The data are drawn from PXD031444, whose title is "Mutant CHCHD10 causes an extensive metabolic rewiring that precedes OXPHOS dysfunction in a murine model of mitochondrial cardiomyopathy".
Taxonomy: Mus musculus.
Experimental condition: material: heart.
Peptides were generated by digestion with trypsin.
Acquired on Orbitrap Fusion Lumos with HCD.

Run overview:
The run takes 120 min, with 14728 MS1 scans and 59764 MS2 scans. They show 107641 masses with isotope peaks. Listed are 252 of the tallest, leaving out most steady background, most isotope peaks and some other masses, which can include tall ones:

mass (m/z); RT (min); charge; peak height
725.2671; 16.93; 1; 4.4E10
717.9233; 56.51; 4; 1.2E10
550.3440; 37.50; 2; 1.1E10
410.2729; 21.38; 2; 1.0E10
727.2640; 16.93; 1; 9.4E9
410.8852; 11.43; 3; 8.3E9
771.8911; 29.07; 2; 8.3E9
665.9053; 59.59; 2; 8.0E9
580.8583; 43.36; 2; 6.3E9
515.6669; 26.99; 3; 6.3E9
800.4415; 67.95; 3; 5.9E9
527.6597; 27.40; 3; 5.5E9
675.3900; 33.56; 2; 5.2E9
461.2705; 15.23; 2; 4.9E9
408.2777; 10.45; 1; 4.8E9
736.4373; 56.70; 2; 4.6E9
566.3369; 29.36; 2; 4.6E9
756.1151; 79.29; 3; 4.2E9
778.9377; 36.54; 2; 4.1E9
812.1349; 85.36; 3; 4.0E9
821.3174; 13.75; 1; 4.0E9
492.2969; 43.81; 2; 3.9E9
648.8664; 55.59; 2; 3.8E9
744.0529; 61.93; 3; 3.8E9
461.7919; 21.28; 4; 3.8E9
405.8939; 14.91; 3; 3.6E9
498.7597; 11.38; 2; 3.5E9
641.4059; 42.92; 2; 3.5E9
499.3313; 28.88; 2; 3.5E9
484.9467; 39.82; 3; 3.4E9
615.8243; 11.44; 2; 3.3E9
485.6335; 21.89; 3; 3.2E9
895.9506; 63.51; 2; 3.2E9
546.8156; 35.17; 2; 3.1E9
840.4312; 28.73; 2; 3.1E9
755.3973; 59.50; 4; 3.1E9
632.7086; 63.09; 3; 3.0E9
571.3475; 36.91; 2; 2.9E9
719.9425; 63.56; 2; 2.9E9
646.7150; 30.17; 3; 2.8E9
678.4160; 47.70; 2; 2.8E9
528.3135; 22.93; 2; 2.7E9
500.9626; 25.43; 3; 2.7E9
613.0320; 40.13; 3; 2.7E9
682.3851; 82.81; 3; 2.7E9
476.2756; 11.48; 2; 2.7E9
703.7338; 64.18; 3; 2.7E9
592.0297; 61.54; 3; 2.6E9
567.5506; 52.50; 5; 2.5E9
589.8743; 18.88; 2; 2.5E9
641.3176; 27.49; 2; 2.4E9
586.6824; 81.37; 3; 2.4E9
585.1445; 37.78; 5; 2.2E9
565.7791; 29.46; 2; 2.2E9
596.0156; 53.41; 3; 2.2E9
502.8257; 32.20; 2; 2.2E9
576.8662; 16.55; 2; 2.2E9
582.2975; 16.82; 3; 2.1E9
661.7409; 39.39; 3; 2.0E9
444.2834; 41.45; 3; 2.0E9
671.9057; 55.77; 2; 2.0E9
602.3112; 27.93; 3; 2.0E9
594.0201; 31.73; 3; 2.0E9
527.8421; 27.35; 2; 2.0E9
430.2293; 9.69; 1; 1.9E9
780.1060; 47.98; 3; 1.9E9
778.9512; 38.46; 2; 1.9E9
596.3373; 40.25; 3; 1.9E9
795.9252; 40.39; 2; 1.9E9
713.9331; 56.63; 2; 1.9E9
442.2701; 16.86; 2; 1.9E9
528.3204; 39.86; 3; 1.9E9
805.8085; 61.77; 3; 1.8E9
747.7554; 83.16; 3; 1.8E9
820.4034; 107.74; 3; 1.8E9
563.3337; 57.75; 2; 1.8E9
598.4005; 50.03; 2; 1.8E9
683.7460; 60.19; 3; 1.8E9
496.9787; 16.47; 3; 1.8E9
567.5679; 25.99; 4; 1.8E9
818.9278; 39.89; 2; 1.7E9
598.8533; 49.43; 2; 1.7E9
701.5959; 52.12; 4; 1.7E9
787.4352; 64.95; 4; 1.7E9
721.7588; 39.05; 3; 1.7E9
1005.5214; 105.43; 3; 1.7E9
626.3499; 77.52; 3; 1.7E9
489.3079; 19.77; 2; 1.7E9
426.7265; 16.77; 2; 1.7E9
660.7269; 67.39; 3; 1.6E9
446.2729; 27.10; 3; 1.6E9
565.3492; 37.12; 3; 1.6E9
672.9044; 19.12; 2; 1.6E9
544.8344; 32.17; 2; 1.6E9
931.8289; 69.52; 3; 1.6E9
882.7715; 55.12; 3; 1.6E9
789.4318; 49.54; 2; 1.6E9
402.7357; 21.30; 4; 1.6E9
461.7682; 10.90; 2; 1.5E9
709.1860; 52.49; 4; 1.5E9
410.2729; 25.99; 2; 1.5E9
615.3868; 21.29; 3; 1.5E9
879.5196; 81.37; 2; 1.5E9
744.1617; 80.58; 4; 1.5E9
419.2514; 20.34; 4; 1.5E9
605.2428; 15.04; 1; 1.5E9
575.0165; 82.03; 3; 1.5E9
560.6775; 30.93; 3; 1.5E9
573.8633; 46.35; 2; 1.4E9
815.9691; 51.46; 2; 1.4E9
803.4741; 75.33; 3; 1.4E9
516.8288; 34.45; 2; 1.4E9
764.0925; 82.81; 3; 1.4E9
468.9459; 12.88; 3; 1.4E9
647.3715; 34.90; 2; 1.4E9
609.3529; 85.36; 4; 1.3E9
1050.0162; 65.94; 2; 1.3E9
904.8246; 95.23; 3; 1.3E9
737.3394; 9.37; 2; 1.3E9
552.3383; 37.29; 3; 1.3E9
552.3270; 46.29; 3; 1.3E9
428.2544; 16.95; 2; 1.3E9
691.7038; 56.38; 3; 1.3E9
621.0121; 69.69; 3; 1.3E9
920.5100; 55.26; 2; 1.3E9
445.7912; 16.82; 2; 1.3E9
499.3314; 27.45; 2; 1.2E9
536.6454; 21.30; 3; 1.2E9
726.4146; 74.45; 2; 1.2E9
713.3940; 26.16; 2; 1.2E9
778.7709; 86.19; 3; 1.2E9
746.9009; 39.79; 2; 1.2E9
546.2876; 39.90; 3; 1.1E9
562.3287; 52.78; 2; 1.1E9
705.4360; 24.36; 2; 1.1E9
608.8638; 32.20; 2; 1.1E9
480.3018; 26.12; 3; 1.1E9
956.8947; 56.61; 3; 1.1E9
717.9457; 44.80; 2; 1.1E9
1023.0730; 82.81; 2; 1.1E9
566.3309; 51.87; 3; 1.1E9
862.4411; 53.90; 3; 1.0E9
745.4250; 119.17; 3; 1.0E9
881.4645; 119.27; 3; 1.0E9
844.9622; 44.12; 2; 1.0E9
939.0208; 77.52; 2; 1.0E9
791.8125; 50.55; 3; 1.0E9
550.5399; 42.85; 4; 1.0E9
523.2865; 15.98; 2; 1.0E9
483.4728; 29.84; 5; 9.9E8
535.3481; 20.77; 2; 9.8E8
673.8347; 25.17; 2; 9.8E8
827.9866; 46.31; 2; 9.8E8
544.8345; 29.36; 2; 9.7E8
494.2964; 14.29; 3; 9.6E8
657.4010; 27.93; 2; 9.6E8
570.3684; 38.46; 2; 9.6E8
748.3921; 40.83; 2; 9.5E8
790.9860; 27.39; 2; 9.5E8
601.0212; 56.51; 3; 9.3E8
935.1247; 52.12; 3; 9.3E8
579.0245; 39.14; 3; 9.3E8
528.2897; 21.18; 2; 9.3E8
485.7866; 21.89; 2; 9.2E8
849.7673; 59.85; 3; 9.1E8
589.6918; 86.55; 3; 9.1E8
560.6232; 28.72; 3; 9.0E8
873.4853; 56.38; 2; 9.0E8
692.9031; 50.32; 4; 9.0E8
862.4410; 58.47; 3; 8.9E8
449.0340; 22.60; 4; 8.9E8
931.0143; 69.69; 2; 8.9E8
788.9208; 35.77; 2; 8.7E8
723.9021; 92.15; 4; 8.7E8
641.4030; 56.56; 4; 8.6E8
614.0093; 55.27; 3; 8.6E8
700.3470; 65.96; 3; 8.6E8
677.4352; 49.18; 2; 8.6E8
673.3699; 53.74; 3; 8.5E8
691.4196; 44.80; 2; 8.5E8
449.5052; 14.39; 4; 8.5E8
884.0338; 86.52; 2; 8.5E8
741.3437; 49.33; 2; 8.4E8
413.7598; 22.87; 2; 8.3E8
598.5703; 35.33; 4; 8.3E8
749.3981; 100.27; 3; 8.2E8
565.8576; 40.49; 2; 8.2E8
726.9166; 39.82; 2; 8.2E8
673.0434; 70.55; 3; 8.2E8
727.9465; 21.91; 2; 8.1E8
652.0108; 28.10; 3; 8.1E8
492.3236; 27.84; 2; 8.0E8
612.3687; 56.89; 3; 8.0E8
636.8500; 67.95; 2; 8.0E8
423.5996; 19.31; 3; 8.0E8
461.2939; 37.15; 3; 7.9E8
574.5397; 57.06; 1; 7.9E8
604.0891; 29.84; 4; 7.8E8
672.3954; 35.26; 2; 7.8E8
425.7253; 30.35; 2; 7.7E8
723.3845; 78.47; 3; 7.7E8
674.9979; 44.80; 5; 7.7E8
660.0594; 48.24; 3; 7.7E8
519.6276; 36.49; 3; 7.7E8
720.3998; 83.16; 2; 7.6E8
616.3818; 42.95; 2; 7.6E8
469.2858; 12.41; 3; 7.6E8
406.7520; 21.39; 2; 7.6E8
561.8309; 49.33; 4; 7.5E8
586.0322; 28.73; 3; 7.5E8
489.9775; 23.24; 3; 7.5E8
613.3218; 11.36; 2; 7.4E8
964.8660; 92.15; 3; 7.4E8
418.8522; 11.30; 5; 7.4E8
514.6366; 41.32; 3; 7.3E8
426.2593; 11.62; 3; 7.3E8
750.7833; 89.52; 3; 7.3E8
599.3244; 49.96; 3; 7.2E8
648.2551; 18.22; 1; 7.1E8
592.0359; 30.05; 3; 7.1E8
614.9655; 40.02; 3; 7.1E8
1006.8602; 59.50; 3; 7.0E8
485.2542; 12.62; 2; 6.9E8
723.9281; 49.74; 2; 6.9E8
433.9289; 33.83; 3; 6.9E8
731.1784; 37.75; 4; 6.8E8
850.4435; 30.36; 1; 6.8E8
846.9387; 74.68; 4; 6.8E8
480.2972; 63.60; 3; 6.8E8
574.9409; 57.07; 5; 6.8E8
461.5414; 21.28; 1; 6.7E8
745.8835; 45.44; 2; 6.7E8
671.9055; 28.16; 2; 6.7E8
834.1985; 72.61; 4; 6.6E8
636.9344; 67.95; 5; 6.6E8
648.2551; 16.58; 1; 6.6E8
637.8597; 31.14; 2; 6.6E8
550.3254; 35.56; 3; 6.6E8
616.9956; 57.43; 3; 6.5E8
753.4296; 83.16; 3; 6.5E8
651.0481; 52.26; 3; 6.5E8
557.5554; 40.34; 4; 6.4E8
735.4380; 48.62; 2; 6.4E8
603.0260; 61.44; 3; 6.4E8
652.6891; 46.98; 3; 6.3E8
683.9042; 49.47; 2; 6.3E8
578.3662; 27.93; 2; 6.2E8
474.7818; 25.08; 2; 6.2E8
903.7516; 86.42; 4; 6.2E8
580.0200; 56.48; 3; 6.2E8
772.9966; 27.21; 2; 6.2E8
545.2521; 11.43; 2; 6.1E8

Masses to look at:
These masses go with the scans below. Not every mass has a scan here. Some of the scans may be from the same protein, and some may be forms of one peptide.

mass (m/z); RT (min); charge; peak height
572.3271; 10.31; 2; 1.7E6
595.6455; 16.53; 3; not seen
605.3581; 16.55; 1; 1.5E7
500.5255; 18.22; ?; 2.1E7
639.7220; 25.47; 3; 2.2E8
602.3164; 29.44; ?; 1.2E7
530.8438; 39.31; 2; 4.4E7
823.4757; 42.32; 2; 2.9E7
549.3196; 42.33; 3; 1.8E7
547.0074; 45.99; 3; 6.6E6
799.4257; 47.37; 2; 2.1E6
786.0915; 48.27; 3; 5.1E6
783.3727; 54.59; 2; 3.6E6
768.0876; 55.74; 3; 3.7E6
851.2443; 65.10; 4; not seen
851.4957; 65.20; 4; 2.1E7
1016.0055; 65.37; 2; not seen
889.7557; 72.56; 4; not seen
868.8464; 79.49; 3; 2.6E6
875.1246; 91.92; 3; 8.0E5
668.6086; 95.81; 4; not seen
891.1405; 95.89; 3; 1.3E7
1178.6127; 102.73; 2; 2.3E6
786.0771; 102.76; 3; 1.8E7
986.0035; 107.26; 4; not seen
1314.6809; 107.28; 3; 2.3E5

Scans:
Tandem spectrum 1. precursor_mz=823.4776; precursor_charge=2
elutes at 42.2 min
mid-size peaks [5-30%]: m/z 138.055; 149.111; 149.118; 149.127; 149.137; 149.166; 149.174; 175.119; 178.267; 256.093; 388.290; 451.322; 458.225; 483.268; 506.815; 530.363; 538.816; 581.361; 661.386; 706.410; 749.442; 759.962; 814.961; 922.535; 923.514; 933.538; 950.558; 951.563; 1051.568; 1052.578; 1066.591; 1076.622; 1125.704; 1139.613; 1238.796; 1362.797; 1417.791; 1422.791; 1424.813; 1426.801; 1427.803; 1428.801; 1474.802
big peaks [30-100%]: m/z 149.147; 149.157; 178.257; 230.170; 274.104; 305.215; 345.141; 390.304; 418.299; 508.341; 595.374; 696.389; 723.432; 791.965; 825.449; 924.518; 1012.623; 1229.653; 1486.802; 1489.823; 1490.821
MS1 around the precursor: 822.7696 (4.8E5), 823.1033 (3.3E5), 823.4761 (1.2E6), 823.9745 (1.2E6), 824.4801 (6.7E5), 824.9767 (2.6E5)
Putative peptide: [+304.2071]-IYDQVQSGK[+304.2071]
Estimated probability: 0.99
Alternatives: none close
Assigned peaks: 451.322 is y1 +K[+304.2071], 508.341 is y2 +G, 595.374 is y3 +S, 723.432 is y4 +Q, 950.558 is y6 +QV, 418.299 is b1 +[+304.2071]-I, 581.361 is b2 +Y, 696.389 is b3 +D, 923.514 is b5 +QV, 1051.568 is b6 +Q, 706.410 is y4-NH3, 933.538 is y6-NH3, 390.304 is a1, 814.961 is precursor-NH3++, 305.215 is whole tag

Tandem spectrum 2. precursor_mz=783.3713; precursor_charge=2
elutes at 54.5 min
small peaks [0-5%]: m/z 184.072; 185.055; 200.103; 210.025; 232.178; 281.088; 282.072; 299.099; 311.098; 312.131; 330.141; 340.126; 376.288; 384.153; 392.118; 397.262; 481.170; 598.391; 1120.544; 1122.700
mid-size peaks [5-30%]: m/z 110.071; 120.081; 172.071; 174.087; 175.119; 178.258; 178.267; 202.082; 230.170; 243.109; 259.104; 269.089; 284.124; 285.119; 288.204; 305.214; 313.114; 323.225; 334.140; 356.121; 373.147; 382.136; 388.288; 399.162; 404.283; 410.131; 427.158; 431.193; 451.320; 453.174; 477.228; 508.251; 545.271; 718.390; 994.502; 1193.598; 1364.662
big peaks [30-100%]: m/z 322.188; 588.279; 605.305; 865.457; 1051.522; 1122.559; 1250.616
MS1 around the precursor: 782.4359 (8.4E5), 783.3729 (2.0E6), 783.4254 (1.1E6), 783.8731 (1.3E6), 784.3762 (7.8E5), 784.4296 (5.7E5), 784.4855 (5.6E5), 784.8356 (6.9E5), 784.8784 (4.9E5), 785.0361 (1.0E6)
Putative peptide: NSNGAAGEFLPGEFR
Estimated probability: 0.99
Alternatives: none close
Assigned peaks: 175.119 is y1 +R, 322.188 is y2 +F, 508.251 is y4 +GE, 605.305 is y5 +P, 718.390 is y6 +L, 865.457 is y7 +F, 994.502 is y8 +E, 1051.522 is y9 +G, 1122.559 is y10 +A, 1193.598 is y11 +A, 1250.616 is y12 +G, 1364.662 is y13 +N, 202.082 is b2 +NS, 373.147 is b4 +NG, 588.279 is y5-NH3, 184.072 is b2-H2O, 185.055 is b2-NH3, 299.099 is b3-NH3, 356.121 is b4-NH3, 427.158 is b5-NH3, 174.087 is a2, 172.071 is internal NG, 200.103 is internal GAA, 243.109 is internal NGA, 259.104 is internal SNG, 284.124 is internal PGE, 330.141 is internal SNGA, 334.140 is internal GEF, 431.193 is internal PGEF, 120.081 is Imm-F

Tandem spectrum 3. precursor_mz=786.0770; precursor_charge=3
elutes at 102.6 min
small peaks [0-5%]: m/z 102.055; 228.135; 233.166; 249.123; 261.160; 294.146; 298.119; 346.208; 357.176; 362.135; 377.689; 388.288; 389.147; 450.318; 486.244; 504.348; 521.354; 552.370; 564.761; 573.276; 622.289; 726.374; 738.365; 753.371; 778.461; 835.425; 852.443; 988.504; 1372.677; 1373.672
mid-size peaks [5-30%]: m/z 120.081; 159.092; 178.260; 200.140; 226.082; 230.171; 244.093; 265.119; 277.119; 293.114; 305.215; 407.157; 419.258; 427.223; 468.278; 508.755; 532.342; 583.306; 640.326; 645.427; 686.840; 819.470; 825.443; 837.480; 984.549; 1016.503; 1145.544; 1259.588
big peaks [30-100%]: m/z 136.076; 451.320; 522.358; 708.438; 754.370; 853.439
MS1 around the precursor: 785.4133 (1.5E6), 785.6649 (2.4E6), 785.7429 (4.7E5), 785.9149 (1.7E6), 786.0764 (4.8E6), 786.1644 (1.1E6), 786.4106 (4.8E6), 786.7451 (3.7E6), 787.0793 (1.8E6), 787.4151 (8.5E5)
Putative peptide: [+304.2071]-YDGNVYENLFEWAK[+304.2071]
Estimated probability: 0.99
Alternatives: none close
Assigned peaks: 451.320 is y1 +K[+304.2071], 522.358 is y2 +A, 708.438 is y3 +W, 837.480 is y4 +E, 984.549 is y5 +F, 468.278 is b1 +[+304.2071]-Y, 583.306 is b2 +D, 640.326 is b3 +G, 754.370 is b4 +N, 853.439 is b5 +V, 1016.503 is b6 +Y, 1145.544 is b7 +E, 1259.588 is b8 +N, 1372.677 is b9 +L, 504.348 is y2-H2O, 346.208 is y3-NH3++, 819.470 is y4-H2O, 835.425 is b5-H2O, 726.374 is a4, 825.443 is a5, 988.504 is a6, 200.140 is internal NL-CO, 226.082 is internal EN-H2O, 228.135 is internal NL, 233.166 is internal LF-CO, 244.093 is internal EN, 249.123 is internal FE-CO, 261.160 is internal LF, 265.119 is internal YE-CO, 277.119 is internal FE, 293.114 is internal YE, 357.176 is internal ENL, 389.147 is internal YEN-H2O, 407.157 is internal YEN, 102.055 is Imm-E, 120.081 is Imm-F, 136.076 is Imm-Y, 159.092 is Imm-W, 305.215 is whole tag, 1373.672 is b9 isotope

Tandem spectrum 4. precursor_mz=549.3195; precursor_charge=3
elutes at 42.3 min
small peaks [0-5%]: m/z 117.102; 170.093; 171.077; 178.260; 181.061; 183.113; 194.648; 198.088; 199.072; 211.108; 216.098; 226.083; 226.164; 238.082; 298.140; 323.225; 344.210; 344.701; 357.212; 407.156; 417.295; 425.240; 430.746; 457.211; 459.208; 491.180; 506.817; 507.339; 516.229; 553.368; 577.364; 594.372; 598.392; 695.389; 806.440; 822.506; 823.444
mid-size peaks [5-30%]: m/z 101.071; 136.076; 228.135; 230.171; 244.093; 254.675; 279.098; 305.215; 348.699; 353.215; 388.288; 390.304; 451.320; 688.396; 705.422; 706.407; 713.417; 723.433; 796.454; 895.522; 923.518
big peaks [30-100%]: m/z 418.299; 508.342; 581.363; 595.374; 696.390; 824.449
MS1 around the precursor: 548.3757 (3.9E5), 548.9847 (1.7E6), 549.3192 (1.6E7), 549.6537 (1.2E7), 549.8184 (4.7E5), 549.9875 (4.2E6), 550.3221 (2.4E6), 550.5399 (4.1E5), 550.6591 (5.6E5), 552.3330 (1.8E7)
The same neutral mass as scan 1, at another charge and at about the same time. Recurring here: scan 1's b1, b2, b3, b5, y1, y2, y3 and y4.
Putative peptide: [+304.2071]-IYDQVQSGK[+304.2071]
Estimated probability: 0.99
Alternatives: none close
Assigned peaks: 451.320 is y1 +K[+304.2071], 226.164 is y1++, 508.342 is y2 +G, 254.675 is y2++, 595.374 is y3 +S, 723.433 is y4 +Q, 822.506 is y5 +V, 418.299 is b1 +[+304.2071]-I, 581.363 is b2 +Y, 696.390 is b3 +D, 824.449 is b4 +Q, 923.518 is b5 +V, 577.364 is y3-H2O, 705.422 is y4-H2O, 706.407 is y4-NH3, 353.215 is y4-H2O++, 806.440 is b4-H2O, 390.304 is a1, 553.368 is a2, 796.454 is a4, 895.522 is a5, 198.088 is internal QS-H2O, 216.098 is internal QS, 228.135 is internal QV, 244.093 is internal DQ, 279.098 is internal YD, 407.156 is internal YDQ, 101.071 is Imm-Q, 136.076 is Imm-Y, 305.215 is whole tag

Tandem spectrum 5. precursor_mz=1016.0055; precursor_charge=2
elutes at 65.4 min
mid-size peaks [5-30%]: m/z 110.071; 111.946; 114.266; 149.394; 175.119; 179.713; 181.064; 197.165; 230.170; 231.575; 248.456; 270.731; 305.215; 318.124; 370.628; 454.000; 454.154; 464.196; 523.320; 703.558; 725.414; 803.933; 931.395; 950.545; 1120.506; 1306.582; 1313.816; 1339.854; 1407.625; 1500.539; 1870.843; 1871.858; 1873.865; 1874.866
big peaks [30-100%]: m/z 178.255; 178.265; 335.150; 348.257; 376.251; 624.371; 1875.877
Putative peptide: [+304.2071]-AFTTWTANAGIEEC[+57.0215]R
Estimated probability: 0.99
Alternatives: none close
Assigned peaks: 175.119 is y1 +R, 335.150 is y2 +C[+57.0215], 464.196 is y3 +E, 1120.506 is y10, 1306.582 is y11 +W, 1407.625 is y12 +T, 376.251 is b1 +[+304.2071]-A, 523.320 is b2 +F, 624.371 is b3 +T, 725.414 is b4 +T, 318.124 is y2-NH3, 931.395 is y8-NH3, 348.257 is a1, 305.215 is whole tag

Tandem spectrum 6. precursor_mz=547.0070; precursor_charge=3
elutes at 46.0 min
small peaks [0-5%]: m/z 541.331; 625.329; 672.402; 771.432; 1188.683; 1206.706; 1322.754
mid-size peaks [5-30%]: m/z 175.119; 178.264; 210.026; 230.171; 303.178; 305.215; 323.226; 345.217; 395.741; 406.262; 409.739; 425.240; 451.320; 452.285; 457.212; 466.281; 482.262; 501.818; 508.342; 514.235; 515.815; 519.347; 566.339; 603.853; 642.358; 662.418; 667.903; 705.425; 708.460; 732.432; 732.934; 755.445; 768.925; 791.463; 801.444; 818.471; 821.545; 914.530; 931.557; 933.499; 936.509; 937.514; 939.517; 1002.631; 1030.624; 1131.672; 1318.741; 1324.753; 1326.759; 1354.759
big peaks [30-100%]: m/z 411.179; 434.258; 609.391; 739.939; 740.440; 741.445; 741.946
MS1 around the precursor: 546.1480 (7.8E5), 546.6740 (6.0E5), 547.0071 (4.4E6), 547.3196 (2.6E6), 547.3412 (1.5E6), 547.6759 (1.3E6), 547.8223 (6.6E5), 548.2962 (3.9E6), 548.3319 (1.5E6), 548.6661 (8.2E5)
Putative peptide: [+304.2071]-RVEELVTGK[+304.2071]
Estimated probability: 0.99
Alternatives: none close
Assigned peaks: 451.320 is y1 +K[+304.2071], 508.342 is y2 +G, 609.391 is y3 +T, 708.460 is y4 +V, 821.545 is y5 +L, 345.217 is b3++ +[+304.2071]-RVE, 818.471 is b4 +E, 409.739 is b4++, 931.557 is b5 +L, 466.281 is b5++, 1030.624 is b6 +V, 515.815 is b6++, 1131.672 is b7 +T, 566.339 is b7++, 1188.683 is b8 +G, 672.402 is b3-NH3, 801.444 is b4-NH3, 914.530 is b5-NH3, 1002.631 is a6, 541.331 is precursor-NH3+++, 305.215 is whole tag

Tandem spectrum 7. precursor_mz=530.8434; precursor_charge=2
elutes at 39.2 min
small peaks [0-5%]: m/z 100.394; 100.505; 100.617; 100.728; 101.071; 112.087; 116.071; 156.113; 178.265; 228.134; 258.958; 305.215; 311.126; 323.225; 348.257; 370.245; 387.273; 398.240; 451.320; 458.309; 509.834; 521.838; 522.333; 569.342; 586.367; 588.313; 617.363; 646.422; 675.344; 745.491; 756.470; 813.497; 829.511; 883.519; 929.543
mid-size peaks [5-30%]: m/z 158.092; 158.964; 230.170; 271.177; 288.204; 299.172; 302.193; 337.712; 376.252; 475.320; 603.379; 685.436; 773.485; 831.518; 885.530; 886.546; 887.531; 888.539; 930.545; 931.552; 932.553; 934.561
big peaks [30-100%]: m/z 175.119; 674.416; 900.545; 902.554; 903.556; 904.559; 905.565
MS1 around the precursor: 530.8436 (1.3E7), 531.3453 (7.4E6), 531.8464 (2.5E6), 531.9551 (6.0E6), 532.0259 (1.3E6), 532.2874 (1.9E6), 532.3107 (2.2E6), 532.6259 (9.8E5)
Putative peptide: [+304.2071]-AVQAVLR
Estimated probability: 0.99
Alternatives: none close
Assigned peaks: 175.119 is y1 +R, 288.204 is y2 +L, 387.273 is y3 +V, 458.309 is y4 +A, 586.367 is y5 +Q, 685.436 is y6 +V, 376.252 is b1 +[+304.2071]-A, 475.320 is b2 +V, 603.379 is b3 +Q, 674.416 is b4 +A, 773.485 is b5 +V, 158.092 is y1-NH3, 271.177 is y2-NH3, 370.245 is y3-NH3, 569.342 is y5-NH3, 348.257 is a1, 646.422 is a4, 745.491 is a5, 521.838 is precursor-H2O++, 522.333 is precursor-NH3++, 299.172 is internal VQA, 398.240 is internal VQAV, 101.071 is Imm-Q, 112.087 is Imm-R-NH3, 305.215 is whole tag

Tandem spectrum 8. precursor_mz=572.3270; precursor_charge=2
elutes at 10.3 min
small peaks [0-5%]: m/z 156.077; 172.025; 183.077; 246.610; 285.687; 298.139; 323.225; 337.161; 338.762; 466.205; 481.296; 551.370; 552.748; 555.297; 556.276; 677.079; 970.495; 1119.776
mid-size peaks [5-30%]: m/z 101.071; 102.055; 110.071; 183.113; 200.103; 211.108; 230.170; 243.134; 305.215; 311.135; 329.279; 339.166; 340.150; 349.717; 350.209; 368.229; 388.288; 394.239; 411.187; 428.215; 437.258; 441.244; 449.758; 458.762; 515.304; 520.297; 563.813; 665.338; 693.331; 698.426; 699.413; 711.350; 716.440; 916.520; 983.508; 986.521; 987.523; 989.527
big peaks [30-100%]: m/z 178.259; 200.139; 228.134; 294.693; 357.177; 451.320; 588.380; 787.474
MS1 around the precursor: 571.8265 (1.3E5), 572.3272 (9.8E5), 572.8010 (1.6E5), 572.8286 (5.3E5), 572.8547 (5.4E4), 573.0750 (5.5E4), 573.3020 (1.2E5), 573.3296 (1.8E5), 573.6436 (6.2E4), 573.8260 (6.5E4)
Putative peptide: NLEAQHK[+304.2071]
Estimated probability: 0.99
Alternatives: none close
Assigned peaks: 451.320 is y1 +K[+304.2071], 588.380 is y2 +H, 716.440 is y3 +Q, 787.474 is y4 +A, 394.239 is y4++, 916.520 is y5 +E, 458.762 is y5++, 515.304 is y6++ +L, 228.134 is b2 +NL, 357.177 is b3 +E, 428.215 is b4 +A, 556.276 is b5 +Q, 693.331 is b6 +H, 698.426 is y3-H2O, 699.413 is y3-NH3, 449.758 is y5-H2O++, 211.108 is b2-NH3, 339.166 is b3-H2O, 340.150 is b3-NH3, 411.187 is b4-NH3, 200.139 is a2, 665.338 is a6, 563.813 is precursor-NH3++, 200.103 is internal AQ, 243.134 is internal LE, 337.161 is internal AQH, 466.205 is internal EAQH, 101.071 is Imm-Q, 102.055 is Imm-E, 110.071 is Imm-H, 305.215 is whole tag

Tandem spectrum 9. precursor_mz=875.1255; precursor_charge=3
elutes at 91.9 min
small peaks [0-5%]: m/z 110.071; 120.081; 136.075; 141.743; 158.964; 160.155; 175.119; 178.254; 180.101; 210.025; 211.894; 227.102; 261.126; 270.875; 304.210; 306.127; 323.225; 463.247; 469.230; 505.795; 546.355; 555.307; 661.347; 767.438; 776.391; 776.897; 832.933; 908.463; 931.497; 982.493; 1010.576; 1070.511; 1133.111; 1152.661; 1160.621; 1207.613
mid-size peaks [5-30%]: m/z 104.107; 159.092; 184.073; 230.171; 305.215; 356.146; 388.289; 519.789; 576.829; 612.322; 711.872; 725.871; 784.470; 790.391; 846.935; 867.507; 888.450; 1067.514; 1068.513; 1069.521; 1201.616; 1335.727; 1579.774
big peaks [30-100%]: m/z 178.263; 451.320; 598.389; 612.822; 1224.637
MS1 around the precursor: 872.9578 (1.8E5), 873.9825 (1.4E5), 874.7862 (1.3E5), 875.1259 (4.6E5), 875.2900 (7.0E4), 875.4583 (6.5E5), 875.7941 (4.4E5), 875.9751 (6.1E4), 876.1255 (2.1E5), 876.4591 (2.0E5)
Putative peptide: [+304.2071]-MREFGIADPEEIM[+15.9949]WFK[+304.2071]
Estimated probability: 0.99
Alternatives: none close
Assigned peaks: 451.320 is y1 +K[+304.2071], 598.389 is y2 +F, 784.470 is y3 +W, 931.497 is y4 +M[+15.9949], 463.247 is b5++, 519.789 is b6++ +I, 555.307 is b7++ +A, 1224.637 is b8 +D, 612.822 is b8++, 661.347 is b9++ +P, 725.871 is b10++ +E, 1579.774 is b11 +E, 790.391 is b11++, 846.935 is b12++ +I, 767.438 is y3-NH3, 867.507 is y4-CH4SO, 1335.727 is y8-CH4SO, 908.463 is b5-NH3, 1207.613 is b8-NH3, 227.102 is internal PE, 261.126 is internal IM[+15.9949], 356.146 is internal PEE, 469.230 is internal PEEI, 120.081 is Imm-F, 159.092 is Imm-W, 305.215 is whole tag

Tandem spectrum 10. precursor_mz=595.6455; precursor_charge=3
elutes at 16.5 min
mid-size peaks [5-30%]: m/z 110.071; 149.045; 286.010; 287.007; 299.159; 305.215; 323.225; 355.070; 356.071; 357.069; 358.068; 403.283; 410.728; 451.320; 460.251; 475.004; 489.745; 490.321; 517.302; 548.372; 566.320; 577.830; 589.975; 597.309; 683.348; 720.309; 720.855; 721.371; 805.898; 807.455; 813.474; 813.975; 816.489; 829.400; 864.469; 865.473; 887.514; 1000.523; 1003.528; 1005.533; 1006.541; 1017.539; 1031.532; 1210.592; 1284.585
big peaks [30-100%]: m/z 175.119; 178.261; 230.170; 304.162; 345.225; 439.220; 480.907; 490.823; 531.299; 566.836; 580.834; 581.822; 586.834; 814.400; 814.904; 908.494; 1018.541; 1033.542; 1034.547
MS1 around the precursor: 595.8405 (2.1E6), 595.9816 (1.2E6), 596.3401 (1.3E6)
Putative peptide: [+304.2071]-DREGDTPLHDAVR
Estimated probability: 0.99
Alternatives: none close
Assigned peaks: 175.119 is y1 +R, 345.225 is y3 +AV, 460.251 is y4 +D, 597.309 is y5 +H, 299.159 is y5++, 908.494 is y8 +TPL, 683.348 is y12++, 439.220 is b5++, 489.745 is b6++ +T, 720.855 is b10++, 589.975 is precursor-NH3+++, 110.071 is Imm-H, 305.215 is whole tag

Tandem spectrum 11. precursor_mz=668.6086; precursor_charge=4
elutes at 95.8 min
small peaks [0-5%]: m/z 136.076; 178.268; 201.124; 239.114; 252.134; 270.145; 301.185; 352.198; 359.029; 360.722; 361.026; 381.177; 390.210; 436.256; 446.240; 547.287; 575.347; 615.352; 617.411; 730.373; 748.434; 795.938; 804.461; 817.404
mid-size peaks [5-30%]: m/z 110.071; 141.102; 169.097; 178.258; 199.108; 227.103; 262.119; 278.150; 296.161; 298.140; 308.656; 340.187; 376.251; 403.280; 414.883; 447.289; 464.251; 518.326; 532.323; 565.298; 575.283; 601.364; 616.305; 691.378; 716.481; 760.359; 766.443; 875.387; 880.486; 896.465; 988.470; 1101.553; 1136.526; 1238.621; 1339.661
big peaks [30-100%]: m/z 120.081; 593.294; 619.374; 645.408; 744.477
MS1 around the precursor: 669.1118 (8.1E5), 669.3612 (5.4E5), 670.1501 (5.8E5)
Putative peptide: [+304.2071]-AAATFNPELITHILDGSPENTR
Estimated probability: 0.99
Alternatives: none close
Assigned peaks: 390.210 is y3 +NTR, 616.305 is y5 +PE, 308.656 is y5++, 760.359 is y7 +GS, 875.387 is y8 +D, 988.470 is y9 +L, 1101.553 is y10 +I, 1238.621 is y11 +H, 1339.661 is y12 +T, 896.465 is y16++, 376.251 is b1 +[+304.2071]-A, 447.289 is b2 +A, 518.326 is b3 +A, 619.374 is b4 +T, 766.443 is b5 +F, 880.486 is b6 +N, 601.364 is b4-H2O, 748.434 is b5-H2O, 340.187 is internal PEL, 352.198 is internal ITH, 691.378 is internal PELITH, 110.071 is Imm-H, 120.081 is Imm-F

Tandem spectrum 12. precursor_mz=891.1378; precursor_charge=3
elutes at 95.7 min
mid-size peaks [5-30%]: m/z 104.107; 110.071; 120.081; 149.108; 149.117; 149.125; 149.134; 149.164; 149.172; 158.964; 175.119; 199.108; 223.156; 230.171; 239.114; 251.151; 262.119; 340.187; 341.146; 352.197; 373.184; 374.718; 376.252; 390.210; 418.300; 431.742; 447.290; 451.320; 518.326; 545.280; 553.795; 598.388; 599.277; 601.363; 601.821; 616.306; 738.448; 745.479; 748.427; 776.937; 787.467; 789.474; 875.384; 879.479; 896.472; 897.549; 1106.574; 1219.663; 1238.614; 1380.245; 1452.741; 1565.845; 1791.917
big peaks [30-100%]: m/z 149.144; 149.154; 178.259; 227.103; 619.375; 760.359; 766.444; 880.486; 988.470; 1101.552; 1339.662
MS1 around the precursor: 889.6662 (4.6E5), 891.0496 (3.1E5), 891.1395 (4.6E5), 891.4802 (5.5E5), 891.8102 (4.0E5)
The same neutral mass as scan 11, in a different charge state and at about the same time. Shared peaks include scan 11's y5, y7, y8, y9, y10, y11, y12 and y16++.
Putative peptide: [+304.2071]-AAATFNPELITHILDGSPENTR
Estimated probability: 0.99
Alternatives: none close
Assigned peaks: 175.119 is y1 +R, 390.210 is y3 +NT, 616.306 is y5 +PE, 760.359 is y7 +GS, 875.384 is y8 +D, 988.470 is y9 +L, 1101.552 is y10 +I, 1238.614 is y11 +H, 1339.662 is y12 +T, 1452.741 is y13 +I, 1791.917 is y16 +PEL, 896.472 is y16++, 376.252 is b1 +[+304.2071]-A, 447.290 is b2 +A, 518.326 is b3 +A, 619.375 is b4 +T, 766.444 is b5 +F, 880.486 is b6 +N, 1106.574 is b8 +PE, 1219.663 is b9 +L, 373.184 is y3-NH3, 599.277 is y5-NH3, 601.363 is b4-H2O, 748.427 is b5-H2O, 738.448 is a5, 199.108 is internal PE-CO, 223.156 is internal HI-CO, 227.103 is internal PE, 239.114 is internal TH, 251.151 is internal HI, 262.119 is internal FN, 340.187 is internal PEL, 341.146 is internal NPE, 352.197 is internal ITH, 110.071 is Imm-H, 120.081 is Imm-F

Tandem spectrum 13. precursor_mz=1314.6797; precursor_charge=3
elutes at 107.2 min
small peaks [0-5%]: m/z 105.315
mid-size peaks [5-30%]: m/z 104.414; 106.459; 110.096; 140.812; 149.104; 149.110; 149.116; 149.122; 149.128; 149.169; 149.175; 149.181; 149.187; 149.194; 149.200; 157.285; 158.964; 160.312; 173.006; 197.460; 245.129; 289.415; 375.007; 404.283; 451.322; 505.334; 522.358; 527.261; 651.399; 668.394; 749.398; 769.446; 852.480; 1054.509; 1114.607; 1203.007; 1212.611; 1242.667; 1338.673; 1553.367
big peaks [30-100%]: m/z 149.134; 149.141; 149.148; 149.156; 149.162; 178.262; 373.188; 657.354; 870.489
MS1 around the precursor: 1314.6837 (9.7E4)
Putative peptide: [+304.2071]-VTYTTPFQATTSSLEAVPFASVANVAC[+57.0215]GDEAK[+304.2071] isolated at M+1
Estimated probability: 0.90
Alternatives: none close
Assigned peaks: 451.322 is y1 +K[+304.2071], 522.358 is y2 +A, 651.399 is y3 +E, 1054.509 is y7, 1338.673 is y10 +ANV, 404.283 is b1 +[+304.2071]-V, 505.334 is b2 +T, 668.394 is b3 +Y, 769.446 is b4 +T, 870.489 is b5 +T, 1114.607 is b7 +PF, 1242.667 is b8 +Q, 749.398 is y4-NH3, 852.480 is b5-H2O, 373.188 is internal PFQ

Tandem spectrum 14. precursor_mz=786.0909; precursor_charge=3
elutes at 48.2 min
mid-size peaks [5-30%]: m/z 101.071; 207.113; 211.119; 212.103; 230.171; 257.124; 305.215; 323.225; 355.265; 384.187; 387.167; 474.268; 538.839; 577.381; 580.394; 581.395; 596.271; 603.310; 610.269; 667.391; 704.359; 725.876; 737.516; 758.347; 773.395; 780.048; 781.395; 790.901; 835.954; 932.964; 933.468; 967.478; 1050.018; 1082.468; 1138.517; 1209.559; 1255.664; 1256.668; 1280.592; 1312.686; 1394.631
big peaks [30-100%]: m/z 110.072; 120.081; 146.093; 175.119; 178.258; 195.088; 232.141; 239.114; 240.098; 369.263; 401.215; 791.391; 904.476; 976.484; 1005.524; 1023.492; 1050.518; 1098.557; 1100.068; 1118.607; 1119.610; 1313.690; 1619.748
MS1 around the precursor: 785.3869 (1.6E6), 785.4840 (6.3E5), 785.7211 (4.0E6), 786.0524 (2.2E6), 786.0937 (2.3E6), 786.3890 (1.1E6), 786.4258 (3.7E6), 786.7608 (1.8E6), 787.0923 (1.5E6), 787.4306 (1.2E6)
Putative peptide: [+304.2071]-K[+304.2071]PQNAADSYSWVPER
Estimated probability: 0.99
Alternatives: none close
Assigned peaks: 175.119 is y1 +R, 401.215 is y3 +PE, 773.395 is y6 +SWV, 1023.492 is y8 +SY, 1138.517 is y9 +D, 1209.559 is y10 +A, 1280.592 is y11 +A, 1394.631 is y12 +N, 1619.748 is y14 +PQ, 737.516 is b1 +[+304.2071]-K[+304.2071], 369.263 is b1++, 538.839 is b4++ +PQN, 667.391 is b7++ +AAD, 835.954 is b10++ +SYS, 384.187 is y3-NH3, 596.271 is y10-H2O++, 257.124 is internal NAA, 101.071 is Imm-Q, 305.215 is whole tag

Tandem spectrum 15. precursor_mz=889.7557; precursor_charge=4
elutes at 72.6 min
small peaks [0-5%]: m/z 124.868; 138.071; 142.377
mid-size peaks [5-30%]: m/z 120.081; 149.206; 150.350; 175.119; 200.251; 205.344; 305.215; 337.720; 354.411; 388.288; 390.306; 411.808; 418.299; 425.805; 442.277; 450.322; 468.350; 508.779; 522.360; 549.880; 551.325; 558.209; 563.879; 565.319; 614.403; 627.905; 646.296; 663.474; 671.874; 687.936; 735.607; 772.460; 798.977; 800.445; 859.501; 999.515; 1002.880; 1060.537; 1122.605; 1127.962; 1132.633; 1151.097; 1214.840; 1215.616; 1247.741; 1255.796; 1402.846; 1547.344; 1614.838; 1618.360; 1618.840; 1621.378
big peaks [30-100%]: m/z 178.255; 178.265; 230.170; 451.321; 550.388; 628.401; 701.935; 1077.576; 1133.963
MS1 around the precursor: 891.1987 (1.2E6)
Putative peptide: [+304.2071]-IK[+304.2071]IYEFPETDDEEENK[+304.2071]LVK[+304.2071]
Estimated probability: 0.99
Alternatives: none close
Assigned peaks: 451.321 is y1 +K[+304.2071], 550.388 is y2 +V, 663.474 is y3 +L, 798.977 is y8++, 1077.576 is y13++, 418.299 is b1 +[+304.2071]-I, 425.805 is b2++ +K[+304.2071], 563.879 is b4++ +IY, 1255.796 is b5 +E, 628.401 is b5++, 701.935 is b6++ +F, 1002.880 is b17+++, 390.306 is a1, 558.209 is internal PETDD, 120.081 is Imm-F, 305.215 is whole tag

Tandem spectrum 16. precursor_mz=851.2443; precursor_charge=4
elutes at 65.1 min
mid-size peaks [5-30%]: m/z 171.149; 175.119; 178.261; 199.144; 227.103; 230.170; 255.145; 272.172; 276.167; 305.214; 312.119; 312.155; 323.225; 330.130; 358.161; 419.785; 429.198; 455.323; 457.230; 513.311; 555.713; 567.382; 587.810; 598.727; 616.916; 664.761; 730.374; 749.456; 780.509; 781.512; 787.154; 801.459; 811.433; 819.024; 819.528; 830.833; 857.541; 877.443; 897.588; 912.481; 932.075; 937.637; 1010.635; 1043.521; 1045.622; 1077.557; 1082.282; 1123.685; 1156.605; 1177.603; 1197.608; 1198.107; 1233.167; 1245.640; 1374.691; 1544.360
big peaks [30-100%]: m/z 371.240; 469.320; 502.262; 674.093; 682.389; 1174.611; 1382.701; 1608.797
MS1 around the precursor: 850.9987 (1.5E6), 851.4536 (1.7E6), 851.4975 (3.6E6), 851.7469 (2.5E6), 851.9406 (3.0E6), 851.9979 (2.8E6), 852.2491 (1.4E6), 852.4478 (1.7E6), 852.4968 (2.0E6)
Putative peptide: [+304.2071]-TK[+304.2071]VPVVK[+304.2071]EPEPEIMTEPVDVPR
Estimated probability: 0.99
Alternatives: none close
Assigned peaks: 175.119 is y1 +R, 272.172 is y2 +P, 371.240 is y3 +V, 682.389 is y6 +PVD, 811.433 is y7 +E, 912.481 is y8 +T, 1043.521 is y9 +M, 1156.605 is y10 +I, 1382.701 is y12 +PE, 1608.797 is y14 +PE, 1233.167 is y19++, 419.785 is b2++ +[+304.2071]-TK[+304.2071], 937.637 is b3 +V, 469.320 is b3++, 567.382 is b5++ +PV, 616.916 is b6++ +V, 555.713 is b7+++ +K[+304.2071], 897.588 is b8++ +E, 598.727 is b8+++, 1010.635 is b10++ +PE, 674.093 is b10+++, 1123.685 is b12++ +PE, 749.456 is b12+++, 787.154 is b13+++ +I, 830.833 is b14+++ +M, 255.145 is y2-NH3, 171.149 is internal VV-CO, 199.144 is internal VV, 227.103 is internal EP, 312.155 is internal PVD, 857.541 is internal PVVK[+304.2071]E, 305.214 is whole tag

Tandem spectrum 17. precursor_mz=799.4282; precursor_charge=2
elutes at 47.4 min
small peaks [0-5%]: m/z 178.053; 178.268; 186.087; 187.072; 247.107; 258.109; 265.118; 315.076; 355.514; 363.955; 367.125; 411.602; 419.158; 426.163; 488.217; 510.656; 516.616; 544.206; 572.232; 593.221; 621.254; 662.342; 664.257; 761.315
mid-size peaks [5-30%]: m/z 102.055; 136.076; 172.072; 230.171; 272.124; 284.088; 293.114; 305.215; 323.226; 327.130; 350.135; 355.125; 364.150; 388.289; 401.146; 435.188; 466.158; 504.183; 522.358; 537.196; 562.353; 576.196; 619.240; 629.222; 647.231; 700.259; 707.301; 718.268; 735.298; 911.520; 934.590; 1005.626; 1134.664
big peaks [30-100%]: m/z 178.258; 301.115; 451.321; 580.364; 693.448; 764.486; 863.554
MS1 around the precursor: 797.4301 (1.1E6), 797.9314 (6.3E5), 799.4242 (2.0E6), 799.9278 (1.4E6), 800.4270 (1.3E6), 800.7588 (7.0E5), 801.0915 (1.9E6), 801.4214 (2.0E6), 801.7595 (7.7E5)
Putative peptide: NGEYEAAVALEK[+304.2071]
Estimated probability: 0.99
Alternatives: none close
Assigned peaks: 451.321 is y1 +K[+304.2071], 580.364 is y2 +E, 693.448 is y3 +L, 764.486 is y4 +A, 863.554 is y5 +V, 934.590 is y6 +A, 1005.626 is y7 +A, 1134.664 is y8 +E, 172.072 is b2 +NG, 301.115 is b3 +E, 593.221 is b5 +YE, 664.257 is b6 +A, 735.298 is b7 +A, 562.353 is y2-H2O, 284.088 is b3-NH3, 576.196 is b5-NH3, 647.231 is b6-NH3, 718.268 is b7-NH3, 707.301 is a7, 187.072 is internal GE, 265.118 is internal EY-CO, 272.124 is internal EAA, 293.114 is internal EY, 350.135 is internal GEY, 364.150 is internal YEA, 435.188 is internal YEAA, 102.055 is Imm-E, 136.076 is Imm-Y, 305.215 is whole tag

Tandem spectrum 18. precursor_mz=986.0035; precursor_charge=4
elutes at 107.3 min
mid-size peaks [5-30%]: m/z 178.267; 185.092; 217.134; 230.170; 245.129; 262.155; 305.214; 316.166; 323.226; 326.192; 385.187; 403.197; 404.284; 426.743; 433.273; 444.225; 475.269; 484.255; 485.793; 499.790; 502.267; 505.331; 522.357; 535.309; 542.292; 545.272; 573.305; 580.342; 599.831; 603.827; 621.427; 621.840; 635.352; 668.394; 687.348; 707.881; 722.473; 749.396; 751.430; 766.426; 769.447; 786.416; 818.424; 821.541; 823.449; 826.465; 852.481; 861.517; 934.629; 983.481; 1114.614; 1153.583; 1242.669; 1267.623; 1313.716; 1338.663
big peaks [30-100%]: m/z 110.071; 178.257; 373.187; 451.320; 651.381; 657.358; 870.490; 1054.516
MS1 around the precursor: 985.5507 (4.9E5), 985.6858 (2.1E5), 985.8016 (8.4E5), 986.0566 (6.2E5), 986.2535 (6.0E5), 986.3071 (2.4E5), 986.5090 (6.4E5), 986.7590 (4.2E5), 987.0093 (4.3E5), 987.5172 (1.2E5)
Putative peptide: [+304.2071]-VTYTTPFQATTSSLEAVPFASVANVAC[+57.0215]GDEAK[+304.2071]
Estimated probability: 0.90
Alternatives: none close
Assigned peaks: 451.320 is y1 +K[+304.2071], 522.357 is y2 +A, 766.426 is y4 +DE, 823.449 is y5 +G, 983.481 is y6 +C[+57.0215], 1054.516 is y7 +A, 1153.583 is y8 +V, 1267.623 is y9 +N, 1338.663 is y10 +A, 404.284 is b1 +[+304.2071]-V, 505.331 is b2 +T, 668.394 is b3 +Y, 769.447 is b4 +T, 870.490 is b5 +T, 1114.614 is b7 +PF, 1242.669 is b8 +Q, 1313.716 is b9 +A, 749.396 is y4-NH3, 751.430 is b4-H2O, 852.481 is b5-H2O, 217.134 is internal PF-CO, 245.129 is internal PF, 316.166 is internal PFA, 373.187 is internal PFQ, 403.197 is internal PFAS, 444.225 is internal PFQA, 502.267 is internal PFASV, 545.272 is internal PFQAT, 573.305 is internal PFASVA, 305.214 is whole tag

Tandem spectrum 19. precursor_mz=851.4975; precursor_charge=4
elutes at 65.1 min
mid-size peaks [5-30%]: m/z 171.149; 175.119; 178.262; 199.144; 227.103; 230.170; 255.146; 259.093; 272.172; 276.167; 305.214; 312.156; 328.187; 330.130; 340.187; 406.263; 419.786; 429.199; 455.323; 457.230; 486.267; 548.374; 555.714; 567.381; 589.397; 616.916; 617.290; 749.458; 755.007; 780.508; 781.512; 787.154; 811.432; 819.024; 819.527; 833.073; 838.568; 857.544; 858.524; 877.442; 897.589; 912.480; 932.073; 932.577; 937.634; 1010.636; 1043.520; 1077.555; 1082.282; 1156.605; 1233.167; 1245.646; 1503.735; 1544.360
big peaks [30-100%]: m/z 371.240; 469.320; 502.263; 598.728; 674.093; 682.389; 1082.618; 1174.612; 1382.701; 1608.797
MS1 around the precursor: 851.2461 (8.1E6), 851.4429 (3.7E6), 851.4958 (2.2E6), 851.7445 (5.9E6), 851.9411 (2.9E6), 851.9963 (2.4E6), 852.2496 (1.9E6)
Putative peptide: [+304.2071]-TK[+304.2071]VPVVK[+304.2071]EPEPEIMTEPVDVPR isolated at M+1
Estimated probability: 0.99
Alternatives: none close
Assigned peaks: 175.119 is y1 +R, 272.172 is y2 +P, 371.240 is y3 +V, 486.267 is y4 +D, 682.389 is y6 +PV, 811.432 is y7 +E, 912.480 is y8 +T, 1043.520 is y9 +M, 1156.605 is y10 +I, 1382.701 is y12 +PE, 1608.797 is y14 +PE, 1233.167 is y19++, 406.263 is b1 +[+304.2071]-T, 838.568 is b2 +K[+304.2071], 419.786 is b2++, 937.634 is b3 +V, 469.320 is b3++, 567.381 is b5++ +PV, 616.916 is b6++ +V, 833.073 is b7++ +K[+304.2071], 555.714 is b7+++, 897.589 is b8++ +E, 598.728 is b8+++, 1010.636 is b10++ +PE, 674.093 is b10+++, 749.458 is b12+++ +PE, 787.154 is b13+++ +I, 255.146 is y2-NH3, 171.149 is internal VV-CO, 199.144 is internal VV, 227.103 is internal EP, 312.156 is internal PVD, 340.187 is internal PEI, 857.544 is internal PVVK[+304.2071]E, 305.214 is whole tag

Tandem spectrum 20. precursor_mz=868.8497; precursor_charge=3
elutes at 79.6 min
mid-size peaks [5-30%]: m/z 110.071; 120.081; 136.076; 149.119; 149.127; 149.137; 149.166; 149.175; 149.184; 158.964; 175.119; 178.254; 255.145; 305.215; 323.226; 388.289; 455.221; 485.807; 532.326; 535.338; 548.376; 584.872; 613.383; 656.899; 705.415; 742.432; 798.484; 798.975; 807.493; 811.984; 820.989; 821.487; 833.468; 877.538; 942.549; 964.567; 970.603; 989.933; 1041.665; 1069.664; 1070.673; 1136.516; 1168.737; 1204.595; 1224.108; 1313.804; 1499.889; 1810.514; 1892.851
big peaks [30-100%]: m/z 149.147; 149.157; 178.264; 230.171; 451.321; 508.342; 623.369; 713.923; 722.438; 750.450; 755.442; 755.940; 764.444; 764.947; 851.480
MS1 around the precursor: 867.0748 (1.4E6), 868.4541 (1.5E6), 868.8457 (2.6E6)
Putative peptide: [+304.2071]-DRLPLAVVGSNTIIEVN[+0.9840]GK[+304.2071]
Estimated probability: 0.99
Alternatives: none close
Assigned peaks: 451.321 is y1 +K[+304.2071], 508.342 is y2 +G, 623.369 is y3 +N[+0.9840], 722.438 is y4 +V, 851.480 is y5 +E, 964.567 is y6 +I, 970.603 is b6, 485.807 is b6++, 1069.664 is b7 +V, 535.338 is b7++, 1168.737 is b8 +V, 584.872 is b8++, 613.383 is b9++ +G, 656.899 is b10++ +S, 713.923 is b11++ +N, 764.444 is b12++ +T, 820.989 is b13++ +I, 877.538 is b14++ +I, 705.415 is y4-NH3, 833.468 is y5-H2O, 755.442 is b12-H2O++, 755.940 is b12-NH3++, 811.984 is b13-H2O++, 305.215 is whole tag, 764.947 is b12++ isotope, 821.487 is b13++ isotope, 1070.673 is b7 isotope

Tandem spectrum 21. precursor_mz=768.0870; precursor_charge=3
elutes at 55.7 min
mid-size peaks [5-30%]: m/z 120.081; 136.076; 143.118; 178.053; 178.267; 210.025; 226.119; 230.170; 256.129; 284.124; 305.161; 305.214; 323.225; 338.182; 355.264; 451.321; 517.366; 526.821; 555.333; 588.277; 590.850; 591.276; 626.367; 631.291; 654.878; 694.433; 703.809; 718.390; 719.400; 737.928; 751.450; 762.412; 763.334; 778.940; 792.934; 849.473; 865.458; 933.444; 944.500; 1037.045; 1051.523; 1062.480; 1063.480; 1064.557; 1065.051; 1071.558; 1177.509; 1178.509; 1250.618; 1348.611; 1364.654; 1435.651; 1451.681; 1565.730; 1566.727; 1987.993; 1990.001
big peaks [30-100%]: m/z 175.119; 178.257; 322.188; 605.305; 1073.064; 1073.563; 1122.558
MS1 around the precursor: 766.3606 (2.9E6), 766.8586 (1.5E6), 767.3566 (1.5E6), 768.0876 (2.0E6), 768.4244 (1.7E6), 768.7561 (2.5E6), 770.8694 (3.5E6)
Compared with scan 2, this peptide measures about 736.51 Da heavier. Recurring here: that scan's y2, y5, y6, y7, y9, y10, y12 and y13.
Putative peptide: [+304.2071]-K[+304.2071]NSNGAAGEFLPGEFR
Estimated probability: 0.99
Alternatives: none close
Assigned peaks: 175.119 is y1 +R, 322.188 is y2 +F, 226.119 is y3++ +E, 605.305 is y5 +PG, 718.390 is y6 +L, 865.458 is y7 +F, 1051.523 is y9 +GE, 1122.558 is y10 +A, 1250.618 is y12 +GA, 1364.654 is y13 +N, 1451.681 is y14 +S, 1565.730 is y15 +N, 526.821 is b4++, 555.333 is b5++ +G, 590.850 is b6++ +A, 626.367 is b7++ +A, 654.878 is b8++ +G, 719.400 is b9++ +E, 792.934 is b10++ +F, 849.473 is b11++ +L, 305.161 is y2-NH3, 588.277 is y5-NH3, 762.412 is precursor-NH3+++, 284.124 is internal PGE, 120.081 is Imm-F, 305.214 is whole tag, 1566.727 is y15 isotope

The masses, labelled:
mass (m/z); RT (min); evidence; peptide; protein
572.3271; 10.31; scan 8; NLEAQHK[+304.2071]; Septin7
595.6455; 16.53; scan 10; [+304.2071]-DREGDTPLHDAVR; Ankrd1
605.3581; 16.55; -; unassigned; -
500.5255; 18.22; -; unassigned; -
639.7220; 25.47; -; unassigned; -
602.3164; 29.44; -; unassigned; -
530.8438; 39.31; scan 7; [+304.2071]-AVQAVLR; Acox1 (or a close relative)
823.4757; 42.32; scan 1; [+304.2071]-IYDQVQSGK[+304.2071]; Acox1
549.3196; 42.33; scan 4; [+304.2071]-IYDQVQSGK[+304.2071]; Acox1
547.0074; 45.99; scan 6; [+304.2071]-RVEELVTGK[+304.2071]; Ankrd1
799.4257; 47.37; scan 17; NGEYEAAVALEK[+304.2071]; Ankrd1
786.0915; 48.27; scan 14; [+304.2071]-K[+304.2071]PQNAADSYSWVPER; Cd93
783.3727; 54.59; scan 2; NSNGAAGEFLPGEFR; Ankrd1
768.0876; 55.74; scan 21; [+304.2071]-K[+304.2071]NSNGAAGEFLPGEFR; Ankrd1
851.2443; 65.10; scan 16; [+304.2071]-TK[+304.2071]VPVVK[+304.2071]EPEPEIMTEPVDVPR; Ankrd1
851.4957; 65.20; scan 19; [+304.2071]-TK[+304.2071]VPVVK[+304.2071]EPEPEIMTEPVDVPR isolated at M+1; Ankrd1
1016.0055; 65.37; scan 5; [+304.2071]-AFTTWTANAGIEEC[+57.0215]R; Acox1
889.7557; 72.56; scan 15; [+304.2071]-IK[+304.2071]IYEFPETDDEEENK[+304.2071]LVK[+304.2071]; Septin7
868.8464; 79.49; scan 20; [+304.2071]-DRLPLAVVGSNTIIEVN[+0.9840]GK[+304.2071]; Septin7
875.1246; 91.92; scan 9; [+304.2071]-MREFGIADPEEIM[+15.9949]WFK[+304.2071]; Acox1
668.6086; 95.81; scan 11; [+304.2071]-AAATFNPELITHILDGSPENTR; Acox1
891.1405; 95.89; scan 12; [+304.2071]-AAATFNPELITHILDGSPENTR; Acox1
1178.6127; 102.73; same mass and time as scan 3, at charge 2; [+304.2071]-YDGNVYENLFEWAK[+304.2071]; Acox1
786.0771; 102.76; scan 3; [+304.2071]-YDGNVYENLFEWAK[+304.2071]; Acox1
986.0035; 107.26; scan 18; [+304.2071]-VTYTTPFQATTSSLEAVPFASVANVAC[+57.0215]GDEAK[+304.2071]; Cd93
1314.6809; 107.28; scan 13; [+304.2071]-VTYTTPFQATTSSLEAVPFASVANVAC[+57.0215]GDEAK[+304.2071] isolated at M+1; Cd93

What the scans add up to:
- Scans 1, 3, 4, 5, 7, 9, 11 and 12: 6 peptides of Peroxisomal acyl-coenzyme A oxidase 1 (Acox1, Q9R0H0). These scans cover residues 10-31, 74-89, 379-393, 438-446, 550-556 and 624-637 of its 661 residues. 1 of the peptides could also come from a close relative.
- Scans 2, 6, 10, 16, 17, 19 and 21: 6 peptides of Ankyrin repeat domain-containing protein 1 (Ankrd1, Q9CR42). These scans cover residues 5-41, 102-123 and 249-261 of its 319 residues.
- Scans 8, 15 and 20: 3 peptides of Septin-7 (Septin7, O55131). These scans cover residues 219-237, 241-259 and 388-394 of its 436 residues.
- Scans 13, 14 and 18: 2 peptides of Complement component C1q receptor (Cd93, O89103). These scans cover residues 198-229 and 612-626 of its 644 residues.